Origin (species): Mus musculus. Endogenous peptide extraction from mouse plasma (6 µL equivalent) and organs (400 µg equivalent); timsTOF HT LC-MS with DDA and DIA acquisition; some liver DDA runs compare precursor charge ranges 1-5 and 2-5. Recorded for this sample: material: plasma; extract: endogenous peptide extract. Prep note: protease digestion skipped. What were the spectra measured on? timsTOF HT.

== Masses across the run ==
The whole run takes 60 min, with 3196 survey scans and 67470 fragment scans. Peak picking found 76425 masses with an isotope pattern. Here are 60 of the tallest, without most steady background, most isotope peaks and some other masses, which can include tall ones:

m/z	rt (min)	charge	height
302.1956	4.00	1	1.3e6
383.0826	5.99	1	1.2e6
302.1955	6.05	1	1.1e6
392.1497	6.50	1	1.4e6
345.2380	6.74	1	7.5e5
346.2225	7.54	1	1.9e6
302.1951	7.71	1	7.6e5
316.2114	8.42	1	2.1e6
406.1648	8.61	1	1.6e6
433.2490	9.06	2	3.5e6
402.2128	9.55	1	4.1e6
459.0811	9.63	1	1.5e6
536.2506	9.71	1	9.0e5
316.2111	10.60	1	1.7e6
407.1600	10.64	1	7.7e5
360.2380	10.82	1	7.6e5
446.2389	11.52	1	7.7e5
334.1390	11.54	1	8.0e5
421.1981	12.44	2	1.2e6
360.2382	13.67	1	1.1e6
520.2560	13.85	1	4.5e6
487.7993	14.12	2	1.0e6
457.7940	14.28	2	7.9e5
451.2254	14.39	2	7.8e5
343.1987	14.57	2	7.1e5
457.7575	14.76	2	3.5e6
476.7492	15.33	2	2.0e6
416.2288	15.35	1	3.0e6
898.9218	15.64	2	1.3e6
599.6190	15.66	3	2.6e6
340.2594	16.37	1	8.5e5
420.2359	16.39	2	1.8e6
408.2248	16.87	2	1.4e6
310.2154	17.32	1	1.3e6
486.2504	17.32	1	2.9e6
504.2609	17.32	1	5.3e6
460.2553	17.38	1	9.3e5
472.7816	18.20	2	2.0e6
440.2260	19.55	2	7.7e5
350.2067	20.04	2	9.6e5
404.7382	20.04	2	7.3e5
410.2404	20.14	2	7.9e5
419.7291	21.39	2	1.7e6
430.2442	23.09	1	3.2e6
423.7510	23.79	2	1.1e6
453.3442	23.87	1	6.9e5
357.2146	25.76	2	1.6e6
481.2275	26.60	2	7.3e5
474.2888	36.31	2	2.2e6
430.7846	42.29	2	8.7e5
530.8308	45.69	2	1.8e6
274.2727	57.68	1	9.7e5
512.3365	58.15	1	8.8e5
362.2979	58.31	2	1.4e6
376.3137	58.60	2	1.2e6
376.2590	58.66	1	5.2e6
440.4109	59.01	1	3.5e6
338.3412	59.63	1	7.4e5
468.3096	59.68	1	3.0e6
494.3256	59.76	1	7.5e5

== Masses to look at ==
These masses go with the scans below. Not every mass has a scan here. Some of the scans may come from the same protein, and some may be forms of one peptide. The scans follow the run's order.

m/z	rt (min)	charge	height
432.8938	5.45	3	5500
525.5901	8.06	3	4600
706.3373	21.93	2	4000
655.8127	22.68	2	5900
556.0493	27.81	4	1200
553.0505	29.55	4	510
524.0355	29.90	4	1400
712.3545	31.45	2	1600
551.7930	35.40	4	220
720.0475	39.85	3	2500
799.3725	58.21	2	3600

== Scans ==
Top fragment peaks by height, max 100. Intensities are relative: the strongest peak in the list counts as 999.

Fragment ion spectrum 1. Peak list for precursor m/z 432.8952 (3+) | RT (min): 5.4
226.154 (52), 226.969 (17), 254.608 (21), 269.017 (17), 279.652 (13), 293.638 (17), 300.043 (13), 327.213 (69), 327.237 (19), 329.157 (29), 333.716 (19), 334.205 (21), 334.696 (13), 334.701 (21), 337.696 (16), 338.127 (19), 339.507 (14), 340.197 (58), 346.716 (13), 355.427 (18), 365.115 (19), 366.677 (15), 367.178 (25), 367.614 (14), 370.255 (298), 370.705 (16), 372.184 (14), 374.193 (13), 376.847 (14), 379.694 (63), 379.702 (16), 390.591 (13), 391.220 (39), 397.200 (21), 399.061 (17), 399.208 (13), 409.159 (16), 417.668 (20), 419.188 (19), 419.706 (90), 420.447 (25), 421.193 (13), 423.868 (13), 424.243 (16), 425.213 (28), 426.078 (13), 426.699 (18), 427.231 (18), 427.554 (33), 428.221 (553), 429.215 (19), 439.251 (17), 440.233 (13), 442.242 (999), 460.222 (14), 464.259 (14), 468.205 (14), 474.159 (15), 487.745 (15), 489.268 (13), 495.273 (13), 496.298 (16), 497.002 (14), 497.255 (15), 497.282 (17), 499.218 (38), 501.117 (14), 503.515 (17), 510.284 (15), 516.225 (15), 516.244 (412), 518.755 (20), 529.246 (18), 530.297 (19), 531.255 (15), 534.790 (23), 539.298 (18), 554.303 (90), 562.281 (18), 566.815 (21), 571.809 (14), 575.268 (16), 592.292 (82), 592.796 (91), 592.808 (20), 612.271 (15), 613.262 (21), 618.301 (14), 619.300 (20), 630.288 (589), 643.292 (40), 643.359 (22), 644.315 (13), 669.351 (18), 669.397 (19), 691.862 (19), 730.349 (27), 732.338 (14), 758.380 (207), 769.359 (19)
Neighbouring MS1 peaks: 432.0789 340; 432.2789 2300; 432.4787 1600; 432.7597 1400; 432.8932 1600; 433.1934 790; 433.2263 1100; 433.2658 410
Best match: IGRDPKNPRED
Est. probability: 0.99
Could also be: none
Matched peaks: internal PK 226.15 | b3+ 327.21 | internal GRD 329.16 | internal PKN 340.20 | y6++ 379.69 | b7++ 391.22 | y3+ 419.19 | y7-NH3++ 419.71 | b4-NH3+ 425.21 | y7++ 428.22 | b4+ 442.24 | internal KNPR 496.30 | internal RDPK 497.28 | y4-NH3+ 499.22 | y4+ 516.24 | b5+ 539.30 | y10++ 592.29 | y10++ 13C 592.80 | y5-H2O+ 612.27 | y5-NH3+ 613.26 | y5+ 630.29 | y6+ 758.38

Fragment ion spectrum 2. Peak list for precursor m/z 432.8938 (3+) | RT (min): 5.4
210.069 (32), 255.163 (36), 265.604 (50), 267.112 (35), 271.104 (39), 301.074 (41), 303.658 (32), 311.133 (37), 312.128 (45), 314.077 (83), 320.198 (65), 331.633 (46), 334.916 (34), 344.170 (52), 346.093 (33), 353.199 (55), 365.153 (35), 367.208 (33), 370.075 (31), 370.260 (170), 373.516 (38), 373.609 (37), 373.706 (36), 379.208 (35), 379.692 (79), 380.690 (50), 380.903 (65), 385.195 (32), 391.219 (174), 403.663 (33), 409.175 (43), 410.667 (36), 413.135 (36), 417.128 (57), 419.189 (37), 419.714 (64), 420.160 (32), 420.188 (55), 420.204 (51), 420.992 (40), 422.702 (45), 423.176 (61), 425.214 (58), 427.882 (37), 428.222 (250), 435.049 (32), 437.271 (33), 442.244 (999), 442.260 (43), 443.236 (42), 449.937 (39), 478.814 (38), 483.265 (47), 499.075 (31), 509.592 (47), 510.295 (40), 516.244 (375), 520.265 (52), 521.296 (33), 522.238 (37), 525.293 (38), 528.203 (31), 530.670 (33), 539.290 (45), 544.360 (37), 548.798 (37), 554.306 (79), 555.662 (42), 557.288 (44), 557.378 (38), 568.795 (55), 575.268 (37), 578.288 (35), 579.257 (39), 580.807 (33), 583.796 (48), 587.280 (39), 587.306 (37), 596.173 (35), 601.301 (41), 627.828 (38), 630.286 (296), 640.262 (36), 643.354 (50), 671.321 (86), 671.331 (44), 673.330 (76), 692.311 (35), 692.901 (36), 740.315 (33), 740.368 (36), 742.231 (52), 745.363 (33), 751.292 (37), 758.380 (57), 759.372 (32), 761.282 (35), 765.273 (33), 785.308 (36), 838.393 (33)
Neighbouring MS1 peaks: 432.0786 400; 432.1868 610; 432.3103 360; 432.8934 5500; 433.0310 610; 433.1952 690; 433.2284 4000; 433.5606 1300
The same precursor as scan 1 and at about the same time. Recurring here: that scan's b5+, b7++, y3+, y4+, y5+, y6+, y6++ and y7++.
Best match: IGRDPKNPRED
Est. probability: 0.99
Could also be: none
Matched peaks: y6++ 379.69 | b7++ 391.22 | y3+ 419.19 | y7-NH3++ 419.71 | b4-NH3+ 425.21 | y7++ 428.22 | b4+ 442.24 | y4+ 516.24 | b5+ 539.29 | y5+ 630.29 | y6-H2O+ 740.37 | y6+ 758.38 | y7-NH3+ 838.39

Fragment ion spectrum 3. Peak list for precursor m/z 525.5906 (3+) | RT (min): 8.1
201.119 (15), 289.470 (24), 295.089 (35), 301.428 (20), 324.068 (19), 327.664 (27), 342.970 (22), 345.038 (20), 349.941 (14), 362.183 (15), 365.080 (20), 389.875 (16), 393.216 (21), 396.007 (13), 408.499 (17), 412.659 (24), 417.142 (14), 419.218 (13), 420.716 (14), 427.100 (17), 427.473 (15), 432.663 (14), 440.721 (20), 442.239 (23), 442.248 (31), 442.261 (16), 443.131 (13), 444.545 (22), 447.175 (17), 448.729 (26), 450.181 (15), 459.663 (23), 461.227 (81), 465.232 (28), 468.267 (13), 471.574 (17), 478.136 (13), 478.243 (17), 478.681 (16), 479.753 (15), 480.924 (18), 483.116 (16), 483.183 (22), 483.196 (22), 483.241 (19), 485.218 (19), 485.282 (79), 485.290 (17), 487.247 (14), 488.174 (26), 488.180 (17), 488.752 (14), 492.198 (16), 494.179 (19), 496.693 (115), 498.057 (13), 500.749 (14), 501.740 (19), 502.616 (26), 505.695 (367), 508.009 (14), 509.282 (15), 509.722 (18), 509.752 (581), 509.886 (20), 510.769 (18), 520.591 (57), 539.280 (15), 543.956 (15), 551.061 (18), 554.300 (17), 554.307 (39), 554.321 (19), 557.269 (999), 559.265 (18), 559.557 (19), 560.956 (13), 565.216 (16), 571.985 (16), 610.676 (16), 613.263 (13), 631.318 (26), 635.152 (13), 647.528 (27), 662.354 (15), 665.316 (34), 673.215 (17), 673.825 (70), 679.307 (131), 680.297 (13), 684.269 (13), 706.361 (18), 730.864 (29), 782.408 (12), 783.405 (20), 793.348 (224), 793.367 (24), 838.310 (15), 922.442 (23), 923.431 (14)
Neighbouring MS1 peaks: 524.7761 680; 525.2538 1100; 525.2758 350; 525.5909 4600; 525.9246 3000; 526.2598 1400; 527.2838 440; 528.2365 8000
Best match: DIGRDPKNPREDY
Est. probability: 0.99
Could also be: none
Matched peaks: a2+ 201.12 | b6++ 327.66 | b4+ 442.24 | b8++ 448.73 | y7++ 461.23 | y12+++ 487.25 | b9-NH3++ 488.75 | y8-H2O++ 500.75 | y8++ 509.75 | b5+ 557.27 | b11-NH3++ 631.32 | y11-NH3++ 665.32 | y11++ 673.83 | y5+ 679.31 | b7+ 782.41 | y6+ 793.35

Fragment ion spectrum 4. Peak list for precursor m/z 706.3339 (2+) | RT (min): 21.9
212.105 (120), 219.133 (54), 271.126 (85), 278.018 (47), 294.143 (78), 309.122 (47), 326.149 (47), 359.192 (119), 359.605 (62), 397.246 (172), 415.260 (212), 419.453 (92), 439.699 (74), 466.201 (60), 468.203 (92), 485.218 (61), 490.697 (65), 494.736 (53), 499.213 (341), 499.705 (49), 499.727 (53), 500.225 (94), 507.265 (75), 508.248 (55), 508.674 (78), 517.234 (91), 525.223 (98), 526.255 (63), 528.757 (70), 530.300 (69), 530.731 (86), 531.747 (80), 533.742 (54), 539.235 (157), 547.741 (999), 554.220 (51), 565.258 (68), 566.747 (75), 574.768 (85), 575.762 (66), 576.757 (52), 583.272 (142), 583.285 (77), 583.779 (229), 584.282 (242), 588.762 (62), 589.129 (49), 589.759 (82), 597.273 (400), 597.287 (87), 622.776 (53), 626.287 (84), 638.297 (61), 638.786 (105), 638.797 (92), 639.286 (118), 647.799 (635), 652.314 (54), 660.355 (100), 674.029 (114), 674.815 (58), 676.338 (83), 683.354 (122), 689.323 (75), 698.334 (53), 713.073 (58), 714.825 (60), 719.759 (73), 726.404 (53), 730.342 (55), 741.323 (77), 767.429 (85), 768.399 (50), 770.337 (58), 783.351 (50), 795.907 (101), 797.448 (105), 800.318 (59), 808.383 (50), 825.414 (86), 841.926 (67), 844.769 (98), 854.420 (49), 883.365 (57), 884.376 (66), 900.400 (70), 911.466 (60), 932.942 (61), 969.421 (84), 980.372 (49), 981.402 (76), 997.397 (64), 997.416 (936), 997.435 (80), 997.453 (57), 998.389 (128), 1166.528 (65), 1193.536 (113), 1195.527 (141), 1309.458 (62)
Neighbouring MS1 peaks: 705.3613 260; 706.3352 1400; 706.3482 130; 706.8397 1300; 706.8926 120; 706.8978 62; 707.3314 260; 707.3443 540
Best match: TDGLHNMGGNPVTV
Est. probability: 0.90
Could also be: none
Matched peaks: internal NP 212.11 | y2+ 219.13 | internal GGNP 326.15 | y4-H2O+ 397.25 | y4+ 415.26 | b10-NH3++ 490.70 | b10++ 499.21 | b11-NH3++ 539.24 | b11++ 547.74 | b12-NH3++ 588.76 | b12++ 597.27 | b6+ 638.30 | b13-H2O++ 638.79 | b13-NH3++ 639.29 | b13++ 647.80 | b9+ 883.37 | a10+ 969.42 | b10-NH3+ 980.37 | b10+ 997.42 | b12+ 1193.54

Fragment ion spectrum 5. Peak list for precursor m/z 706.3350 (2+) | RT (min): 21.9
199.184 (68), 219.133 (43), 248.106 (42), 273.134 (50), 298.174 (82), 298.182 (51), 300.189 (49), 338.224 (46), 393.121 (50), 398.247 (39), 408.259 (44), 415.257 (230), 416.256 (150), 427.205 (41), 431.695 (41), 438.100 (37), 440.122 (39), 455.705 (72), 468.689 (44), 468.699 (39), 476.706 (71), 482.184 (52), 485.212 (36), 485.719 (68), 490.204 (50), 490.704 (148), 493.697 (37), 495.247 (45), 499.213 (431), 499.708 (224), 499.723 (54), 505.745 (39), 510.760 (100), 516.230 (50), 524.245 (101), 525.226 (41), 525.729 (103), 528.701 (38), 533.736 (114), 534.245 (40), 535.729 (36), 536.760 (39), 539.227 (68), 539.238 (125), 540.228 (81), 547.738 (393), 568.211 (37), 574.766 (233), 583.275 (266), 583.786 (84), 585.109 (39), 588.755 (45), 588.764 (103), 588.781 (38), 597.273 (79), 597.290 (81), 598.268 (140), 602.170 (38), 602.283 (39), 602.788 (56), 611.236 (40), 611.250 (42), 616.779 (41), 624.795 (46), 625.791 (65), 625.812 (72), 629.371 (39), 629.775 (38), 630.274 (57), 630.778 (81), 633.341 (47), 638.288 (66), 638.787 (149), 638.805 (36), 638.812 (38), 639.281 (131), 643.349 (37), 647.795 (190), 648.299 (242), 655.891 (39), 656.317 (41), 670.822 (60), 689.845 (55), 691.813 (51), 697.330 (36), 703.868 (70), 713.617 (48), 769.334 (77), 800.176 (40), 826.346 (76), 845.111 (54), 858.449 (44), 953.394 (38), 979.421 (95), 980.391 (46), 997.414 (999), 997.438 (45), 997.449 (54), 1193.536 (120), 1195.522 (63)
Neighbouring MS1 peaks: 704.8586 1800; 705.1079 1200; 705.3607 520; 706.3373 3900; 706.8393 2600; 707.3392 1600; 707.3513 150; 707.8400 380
Same precursor as scan 4 and at about the same time. Recurring here: scan 4's b10+, b10++, b11++, b12+, b12++, b13++, y2+ and y4+.
Best match: TDGLHNMGGNPVTV
Est. probability: 0.99
Could also be: none
Matched peaks: y2+ 219.13 | internal PVT 298.17 | y3-H2O+ 300.19 | y4+ 415.26 | b10-H2O++ 490.20 | b10-NH3++ 490.70 | b10++ 499.21 | b5+ 524.25 | b11-NH3++ 539.23 | b11++ 547.74 | b12-NH3++ 588.76 | b12++ 597.27 | b6+ 638.29 | b13-H2O++ 638.79 | b13-NH3++ 639.28 | y7+ 643.35 | b13++ 647.80 | b13++ 13C 648.30 | parent-H2O++ 697.33 | b7+ 769.33 | b8+ 826.35 | b10-H2O+ 979.42 | b10-NH3+ 980.39 | b10+ 997.41 | b12+ 1193.54

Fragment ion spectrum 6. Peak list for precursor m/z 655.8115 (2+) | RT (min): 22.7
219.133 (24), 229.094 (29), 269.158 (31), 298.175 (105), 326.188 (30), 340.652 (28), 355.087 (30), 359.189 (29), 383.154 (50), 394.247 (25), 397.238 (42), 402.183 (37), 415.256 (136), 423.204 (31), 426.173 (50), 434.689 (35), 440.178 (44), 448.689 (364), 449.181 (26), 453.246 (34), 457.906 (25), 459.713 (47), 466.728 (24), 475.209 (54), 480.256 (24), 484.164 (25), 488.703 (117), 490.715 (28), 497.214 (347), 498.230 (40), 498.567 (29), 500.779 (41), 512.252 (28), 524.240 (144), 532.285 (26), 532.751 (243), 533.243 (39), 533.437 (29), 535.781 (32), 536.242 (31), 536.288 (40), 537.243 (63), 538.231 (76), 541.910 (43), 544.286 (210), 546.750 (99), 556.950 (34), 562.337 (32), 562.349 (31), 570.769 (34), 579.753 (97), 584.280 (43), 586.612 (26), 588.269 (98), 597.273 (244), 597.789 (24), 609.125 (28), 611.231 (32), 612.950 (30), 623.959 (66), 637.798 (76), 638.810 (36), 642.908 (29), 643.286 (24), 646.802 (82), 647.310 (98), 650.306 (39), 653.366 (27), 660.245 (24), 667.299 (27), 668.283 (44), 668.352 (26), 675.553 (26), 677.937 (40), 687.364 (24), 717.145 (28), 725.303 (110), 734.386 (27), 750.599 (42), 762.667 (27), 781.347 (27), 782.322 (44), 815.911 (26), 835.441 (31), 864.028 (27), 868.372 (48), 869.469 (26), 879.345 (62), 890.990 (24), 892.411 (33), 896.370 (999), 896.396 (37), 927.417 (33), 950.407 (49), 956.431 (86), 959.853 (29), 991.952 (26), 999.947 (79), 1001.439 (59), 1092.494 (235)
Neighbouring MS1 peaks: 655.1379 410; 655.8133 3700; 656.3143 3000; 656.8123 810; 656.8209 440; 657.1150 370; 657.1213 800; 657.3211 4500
Relative to scan 4, the neutral mass is about 101.04 Da lighter. Shared peaks include that scan's y2+ and y4+. Shifted by that mass, divided by the ion's charge: scan 4's b6+ to 537.24 (b5+ here), b9+ to 782.32 (b8+ here), b10+ to 896.37 (b9+ here), b10++ to 448.69 (b9++ here), b11++ to 497.21 (b10++ here).
Best match: DGLHNMGGNPVTV
Est. probability: 0.99
Could also be: none
Matched peaks: y2+ 219.13 | internal GGN 229.09 | internal PVT 298.18 | b8-NH3++ 383.15 | y4+ 415.26 | b4+ 423.20 | b9-NH3++ 440.18 | b9++ 448.69 | b10-NH3++ 488.70 | b10++ 497.21 | b5+ 537.24 | b11-NH3++ 538.23 | b11++ 546.75 | b12-H2O++ 588.27 | b12++ 597.27 | parent-H2O++ 646.80 | b6+ 668.28 | b7+ 725.30 | b8+ 782.32 | a9+ 868.37 | b9-NH3+ 879.35 | b9+ 896.37 | b11+ 1092.49

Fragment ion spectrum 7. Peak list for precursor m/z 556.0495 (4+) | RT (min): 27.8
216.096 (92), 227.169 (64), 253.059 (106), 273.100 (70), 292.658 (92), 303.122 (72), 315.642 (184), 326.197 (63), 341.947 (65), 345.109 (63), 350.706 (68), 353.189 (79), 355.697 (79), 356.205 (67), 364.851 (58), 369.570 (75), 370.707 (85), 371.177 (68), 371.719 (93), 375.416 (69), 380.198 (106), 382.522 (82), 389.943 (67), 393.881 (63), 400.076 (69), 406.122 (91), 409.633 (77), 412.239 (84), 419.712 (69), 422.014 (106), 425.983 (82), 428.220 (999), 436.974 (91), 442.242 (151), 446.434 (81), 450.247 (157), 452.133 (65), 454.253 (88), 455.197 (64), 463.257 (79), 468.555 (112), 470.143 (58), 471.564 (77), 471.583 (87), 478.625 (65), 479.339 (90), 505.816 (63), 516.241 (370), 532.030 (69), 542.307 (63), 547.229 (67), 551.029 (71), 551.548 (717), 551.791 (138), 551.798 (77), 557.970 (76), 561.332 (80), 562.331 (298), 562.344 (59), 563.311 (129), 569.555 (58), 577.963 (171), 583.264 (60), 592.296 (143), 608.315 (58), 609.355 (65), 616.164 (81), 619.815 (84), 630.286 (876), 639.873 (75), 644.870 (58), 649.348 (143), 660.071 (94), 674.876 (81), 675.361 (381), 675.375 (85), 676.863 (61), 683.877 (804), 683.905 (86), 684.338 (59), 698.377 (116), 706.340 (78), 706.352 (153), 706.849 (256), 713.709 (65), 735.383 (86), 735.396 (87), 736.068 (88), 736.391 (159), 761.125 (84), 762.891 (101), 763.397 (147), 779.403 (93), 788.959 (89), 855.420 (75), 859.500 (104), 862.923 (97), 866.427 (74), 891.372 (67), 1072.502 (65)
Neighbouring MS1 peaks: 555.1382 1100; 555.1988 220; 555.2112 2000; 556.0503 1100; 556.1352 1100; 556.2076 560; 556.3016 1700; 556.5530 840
Compared with scan 1, this peptide measures about 924.51 Da heavier. Recurring here: that scan's y4+, y5+, y7++ and y10++.
Best match: QDIRALLDIGRDPKNPRED
Est. probability: 0.99
Could also be: none
Matched peaks: a2+ 216.10 | b5++ 292.66 | y5++ 315.64 | y6-NH3++ 371.18 | y7-NH3++ 419.71 | y7++ 428.22 | internal DIGR 442.24 | b8-H2O++ 454.25 | b8++ 463.26 | y4+ 516.24 | parent-H2O++++ 551.55 | parent-NH3++++ 551.79 | parent-H2O++++ 13C 551.80 | y10++ 592.30 | y5+ 630.29 | b12-H2O++ 674.88 | b12-NH3++ 675.36 | b12-H2O++ 13C 675.38 | b12++ 683.88 | y18+++ 698.38 | y12++ 706.35 | y12++ 13C 706.85 | y13++ 762.89 | y13++ 13C 763.40

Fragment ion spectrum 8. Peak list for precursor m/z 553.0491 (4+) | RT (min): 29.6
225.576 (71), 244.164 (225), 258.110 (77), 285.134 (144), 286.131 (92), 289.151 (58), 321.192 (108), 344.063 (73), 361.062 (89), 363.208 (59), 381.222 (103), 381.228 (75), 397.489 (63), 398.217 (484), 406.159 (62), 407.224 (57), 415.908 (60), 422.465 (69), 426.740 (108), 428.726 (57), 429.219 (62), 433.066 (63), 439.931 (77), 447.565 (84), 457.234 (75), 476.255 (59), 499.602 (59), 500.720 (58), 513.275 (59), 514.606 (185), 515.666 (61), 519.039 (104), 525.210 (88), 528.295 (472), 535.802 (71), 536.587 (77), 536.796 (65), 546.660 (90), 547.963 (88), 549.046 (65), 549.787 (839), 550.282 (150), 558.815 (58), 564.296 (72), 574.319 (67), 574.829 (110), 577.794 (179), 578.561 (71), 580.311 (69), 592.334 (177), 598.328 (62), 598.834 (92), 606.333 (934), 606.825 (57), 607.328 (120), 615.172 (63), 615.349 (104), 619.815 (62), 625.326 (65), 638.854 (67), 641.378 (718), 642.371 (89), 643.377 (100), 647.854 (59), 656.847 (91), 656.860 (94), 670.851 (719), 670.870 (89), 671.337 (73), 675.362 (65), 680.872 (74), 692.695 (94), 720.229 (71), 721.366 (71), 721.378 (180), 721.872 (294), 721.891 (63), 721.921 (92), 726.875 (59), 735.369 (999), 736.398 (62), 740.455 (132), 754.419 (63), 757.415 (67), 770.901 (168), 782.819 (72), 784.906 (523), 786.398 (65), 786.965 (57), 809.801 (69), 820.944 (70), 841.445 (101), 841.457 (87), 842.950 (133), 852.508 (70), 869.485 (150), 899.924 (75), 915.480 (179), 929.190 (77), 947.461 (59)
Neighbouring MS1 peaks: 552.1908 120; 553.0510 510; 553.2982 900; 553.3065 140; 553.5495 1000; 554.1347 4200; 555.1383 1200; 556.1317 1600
Best match: SVGGQRRDLEIEEVLFHPK
Est. probability: 0.99
Could also be: none
Matched peaks: y2+ 244.16 | internal FH 285.13 | y5++ 321.19 | y3+ 381.22 | internal LFH 398.22 | y7-NH3++ 426.74 | b8++ 428.73 | b12+++ 447.57 | b9-H2O++ 476.26 | y4+ 528.30 | b10++ 549.79 | b11++ 606.33 | y5+ 641.38 | b12++ 670.85 | b13++ 735.37 | y6+ 740.46 | b14++ 784.91 | b15++ 841.45 | y7+ 869.49

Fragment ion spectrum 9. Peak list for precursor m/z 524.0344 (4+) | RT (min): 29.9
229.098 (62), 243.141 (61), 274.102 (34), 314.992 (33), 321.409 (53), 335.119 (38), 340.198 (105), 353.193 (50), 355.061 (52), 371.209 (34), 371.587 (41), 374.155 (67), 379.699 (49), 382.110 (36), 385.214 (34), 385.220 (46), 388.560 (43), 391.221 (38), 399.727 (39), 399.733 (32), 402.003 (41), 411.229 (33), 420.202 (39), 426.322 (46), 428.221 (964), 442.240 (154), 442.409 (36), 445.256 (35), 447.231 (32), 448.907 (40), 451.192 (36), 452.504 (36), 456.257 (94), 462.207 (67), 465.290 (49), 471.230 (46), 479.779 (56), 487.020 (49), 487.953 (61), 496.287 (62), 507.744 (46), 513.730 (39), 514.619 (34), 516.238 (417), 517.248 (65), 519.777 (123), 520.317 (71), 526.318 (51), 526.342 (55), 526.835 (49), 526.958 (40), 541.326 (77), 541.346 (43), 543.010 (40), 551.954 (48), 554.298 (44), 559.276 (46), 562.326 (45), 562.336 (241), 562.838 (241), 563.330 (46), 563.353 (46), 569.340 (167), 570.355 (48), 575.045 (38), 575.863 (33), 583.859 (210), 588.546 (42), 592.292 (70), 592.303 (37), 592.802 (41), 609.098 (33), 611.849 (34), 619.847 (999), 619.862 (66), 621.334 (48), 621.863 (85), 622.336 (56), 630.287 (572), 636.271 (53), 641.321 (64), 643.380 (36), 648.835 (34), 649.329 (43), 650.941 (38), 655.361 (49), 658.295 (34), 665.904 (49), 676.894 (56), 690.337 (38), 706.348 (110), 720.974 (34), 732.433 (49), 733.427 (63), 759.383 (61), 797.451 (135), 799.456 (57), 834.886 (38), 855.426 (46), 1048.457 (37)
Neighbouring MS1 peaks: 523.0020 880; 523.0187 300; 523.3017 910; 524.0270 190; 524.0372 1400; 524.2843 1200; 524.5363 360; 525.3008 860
Compared with scan 7, the neutral mass is about 128.06 Da lighter. Shared peaks include scan 7's y4+, y5+, y7++, y10++ and y12++. Moved by the same mass, divided by the ion's charge: scan 7's b12++ to 619.85 (b11++ here).
Best match: DIRALLDIGRDPKNPRED
Est. probability: 0.99
Could also be: none
Matched peaks: internal PKN 340.20 | y6++ 379.70 | b3+ 385.22 | y7++ 428.22 | internal DIGR 442.24 | b4+ 456.26 | y12+++ 471.23 | y4+ 516.24 | parent-NH3++++ 519.78 | a5+ 541.35 | b10++ 562.34 | b10++ 13C 562.84 | b5+ 569.34 | y10++ 592.29 | b11++ 619.85 | y16+++ 622.34 | y5+ 630.29 | y11++ 648.84 | y12++ 706.35 | b13++ 732.43 | b7+ 797.45 | y7+ 855.43

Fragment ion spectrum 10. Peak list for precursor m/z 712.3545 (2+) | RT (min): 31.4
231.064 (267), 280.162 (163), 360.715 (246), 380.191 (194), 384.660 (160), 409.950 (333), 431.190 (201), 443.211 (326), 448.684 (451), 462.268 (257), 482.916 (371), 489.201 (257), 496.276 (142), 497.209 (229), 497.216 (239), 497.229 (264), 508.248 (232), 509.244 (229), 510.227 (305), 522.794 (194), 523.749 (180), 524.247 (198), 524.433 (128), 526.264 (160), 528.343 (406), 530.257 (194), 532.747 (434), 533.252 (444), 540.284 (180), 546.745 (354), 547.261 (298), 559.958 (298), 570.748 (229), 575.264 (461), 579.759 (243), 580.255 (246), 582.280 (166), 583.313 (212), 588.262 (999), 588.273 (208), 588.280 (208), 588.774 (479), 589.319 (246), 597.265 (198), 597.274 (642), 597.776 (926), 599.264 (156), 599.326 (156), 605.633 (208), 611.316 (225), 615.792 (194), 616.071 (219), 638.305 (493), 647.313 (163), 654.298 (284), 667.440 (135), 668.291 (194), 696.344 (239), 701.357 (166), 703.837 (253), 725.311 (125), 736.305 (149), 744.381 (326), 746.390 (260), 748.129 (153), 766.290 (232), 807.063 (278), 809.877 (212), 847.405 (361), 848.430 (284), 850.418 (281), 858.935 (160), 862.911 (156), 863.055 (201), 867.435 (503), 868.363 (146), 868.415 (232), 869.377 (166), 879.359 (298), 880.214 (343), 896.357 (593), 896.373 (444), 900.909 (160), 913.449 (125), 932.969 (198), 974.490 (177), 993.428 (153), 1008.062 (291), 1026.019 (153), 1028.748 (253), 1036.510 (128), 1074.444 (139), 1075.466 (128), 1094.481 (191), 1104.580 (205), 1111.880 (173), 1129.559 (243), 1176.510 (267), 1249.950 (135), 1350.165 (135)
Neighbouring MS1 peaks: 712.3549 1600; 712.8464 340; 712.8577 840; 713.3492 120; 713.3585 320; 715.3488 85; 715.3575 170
Relative to scan 6, the neutral mass is about 113.09 Da heavier. The peaks in common include that scan's b6+, b7+, b9+, b9++, b10++, b11++ and b12++. Moved by the same mass: that scan's y4+ to 528.34 (y5+ here).
Best match: DGLHNMGGNPVTVI
Est. probability: 0.90
Could also be: none
Matched peaks: b9++ 448.68 | b10++ 497.22 | y5+ 528.34 | b11++ 546.75 | b12-H2O++ 588.26 | b12++ 597.27 | b12++ 13C 597.78 | b13-NH3++ 638.31 | b6+ 668.29 | parent-NH3++ 703.84 | b7+ 725.31 | b9-NH3+ 879.36 | b9+ 896.37 | b10+ 993.43 | b11-NH3+ 1075.47 | b12-NH3+ 1176.51

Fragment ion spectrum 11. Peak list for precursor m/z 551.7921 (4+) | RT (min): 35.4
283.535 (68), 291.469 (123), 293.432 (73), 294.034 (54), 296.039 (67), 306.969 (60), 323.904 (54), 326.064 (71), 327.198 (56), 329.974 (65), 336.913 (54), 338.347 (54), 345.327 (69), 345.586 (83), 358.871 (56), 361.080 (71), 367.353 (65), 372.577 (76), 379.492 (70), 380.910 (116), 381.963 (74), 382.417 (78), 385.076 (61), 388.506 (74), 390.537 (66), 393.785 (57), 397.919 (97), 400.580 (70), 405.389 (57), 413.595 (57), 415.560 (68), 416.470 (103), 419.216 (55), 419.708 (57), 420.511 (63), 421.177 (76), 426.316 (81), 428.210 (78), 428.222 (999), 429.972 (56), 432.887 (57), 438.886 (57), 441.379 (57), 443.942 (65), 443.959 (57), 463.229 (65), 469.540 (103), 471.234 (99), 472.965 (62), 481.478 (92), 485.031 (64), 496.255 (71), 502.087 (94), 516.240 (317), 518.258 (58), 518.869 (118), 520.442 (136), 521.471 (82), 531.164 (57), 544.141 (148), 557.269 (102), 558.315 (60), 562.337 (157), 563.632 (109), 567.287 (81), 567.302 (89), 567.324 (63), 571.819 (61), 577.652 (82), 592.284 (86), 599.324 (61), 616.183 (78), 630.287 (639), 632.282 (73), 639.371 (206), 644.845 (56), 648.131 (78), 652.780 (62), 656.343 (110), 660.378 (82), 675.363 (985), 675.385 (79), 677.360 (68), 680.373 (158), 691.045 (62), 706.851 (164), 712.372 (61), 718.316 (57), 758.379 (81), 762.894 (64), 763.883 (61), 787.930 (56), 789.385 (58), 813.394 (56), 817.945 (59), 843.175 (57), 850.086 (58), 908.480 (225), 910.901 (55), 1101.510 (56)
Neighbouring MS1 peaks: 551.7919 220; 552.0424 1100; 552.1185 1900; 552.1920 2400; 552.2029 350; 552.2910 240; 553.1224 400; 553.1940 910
Against scan 7, the neutral mass is about 17.03 Da lighter. The peaks in common include that scan's y4+, y5+, y7++, y10++ and y13++. Moved by the same mass, divided by the ion's charge: that scan's b12++ to 675.36.
Best match: [Gln->pyro-Glu]-QDIRALLDIGRDPKNPRED
Est. probability: 0.99
Could also be: none
Matched peaks: y7-H2O++ 419.22 | y7-NH3++ 419.71 | y7++ 428.22 | y11+++ 432.89 | y12+++ 471.23 | b4+ 496.26 | y4+ 516.24 | b15+++ 563.63 | b5+ 567.29 | y10++ 592.28 | y5+ 630.29 | b12++ 675.36 | b6+ 680.37 | b18+++ 691.05 | y6+ 758.38 | y13++ 762.89 | b14++ 787.93 | b8+ 908.48

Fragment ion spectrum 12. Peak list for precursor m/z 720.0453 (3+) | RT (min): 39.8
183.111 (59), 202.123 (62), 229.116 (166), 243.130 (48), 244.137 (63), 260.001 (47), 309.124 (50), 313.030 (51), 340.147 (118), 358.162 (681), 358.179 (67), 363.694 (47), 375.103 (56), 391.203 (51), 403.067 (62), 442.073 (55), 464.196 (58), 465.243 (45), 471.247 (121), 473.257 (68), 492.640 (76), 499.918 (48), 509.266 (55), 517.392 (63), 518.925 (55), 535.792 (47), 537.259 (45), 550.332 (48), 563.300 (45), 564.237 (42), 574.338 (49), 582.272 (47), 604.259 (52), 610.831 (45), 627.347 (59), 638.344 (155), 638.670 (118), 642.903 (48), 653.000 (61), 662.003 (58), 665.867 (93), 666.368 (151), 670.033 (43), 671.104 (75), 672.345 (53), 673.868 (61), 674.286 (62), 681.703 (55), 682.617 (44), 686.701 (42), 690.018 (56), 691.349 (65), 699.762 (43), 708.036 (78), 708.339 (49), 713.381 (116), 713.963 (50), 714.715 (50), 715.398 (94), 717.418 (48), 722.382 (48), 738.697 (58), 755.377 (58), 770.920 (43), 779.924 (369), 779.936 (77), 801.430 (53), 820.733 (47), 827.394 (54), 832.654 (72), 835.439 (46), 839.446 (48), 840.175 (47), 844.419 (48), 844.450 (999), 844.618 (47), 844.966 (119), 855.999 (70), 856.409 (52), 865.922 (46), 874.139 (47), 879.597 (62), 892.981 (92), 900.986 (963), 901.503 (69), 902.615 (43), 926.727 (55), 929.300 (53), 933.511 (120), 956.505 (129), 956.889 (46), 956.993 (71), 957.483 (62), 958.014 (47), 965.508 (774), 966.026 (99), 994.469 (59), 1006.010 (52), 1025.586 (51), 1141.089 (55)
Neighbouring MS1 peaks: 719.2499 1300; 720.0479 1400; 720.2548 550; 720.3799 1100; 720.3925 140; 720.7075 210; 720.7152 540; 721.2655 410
Best match: DLEIEEVLFHPKYNINGK
Est. probability: 0.90
Could also be: none
Matched peaks: b2+ 229.12 | b3-H2O+ 340.15 | b3+ 358.16 | b4+ 471.25 | y9++ 535.79 | b5-H2O+ 582.27 | y11++ 665.87 | y17+++ 681.70 | y6-NH3+ 691.35 | y12++ 715.40 | y13-H2O++ 770.92 | y13++ 779.92 | y14-H2O++ 835.44 | y14++ 844.45 | y15++ 900.99 | y8+ 933.51 | y16-H2O++ 956.51 | y16-NH3++ 956.99 | y16++ 965.51

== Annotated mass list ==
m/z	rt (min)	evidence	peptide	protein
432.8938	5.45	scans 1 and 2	IGRDPKNPRED	Cfb
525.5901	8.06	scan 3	DIGRDPKNPREDY	Cfb
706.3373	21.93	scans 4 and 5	TDGLHNMGGNPVTV	Cfb
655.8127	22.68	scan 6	DGLHNMGGNPVTV	Cfb
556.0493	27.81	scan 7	QDIRALLDIGRDPKNPRED	Cfb
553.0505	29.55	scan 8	SVGGQRRDLEIEEVLFHPK	Cfb
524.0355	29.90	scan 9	DIRALLDIGRDPKNPRED	Cfb
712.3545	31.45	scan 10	DGLHNMGGNPVTVI	Cfb
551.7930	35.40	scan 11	[Gln->pyro-Glu]-QDIRALLDIGRDPKNPRED	Cfb
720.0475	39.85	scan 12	DLEIEEVLFHPKYNINGK	Cfb
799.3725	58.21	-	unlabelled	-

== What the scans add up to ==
- Scans 1, 2, 3, 4, 5, 6, 7, 8, 9, 10, 11 and 12: 9 peptides of Complement factor B (Cfb, P04186). These scans cover residues 385-419 and 537-561 of its 761 residues.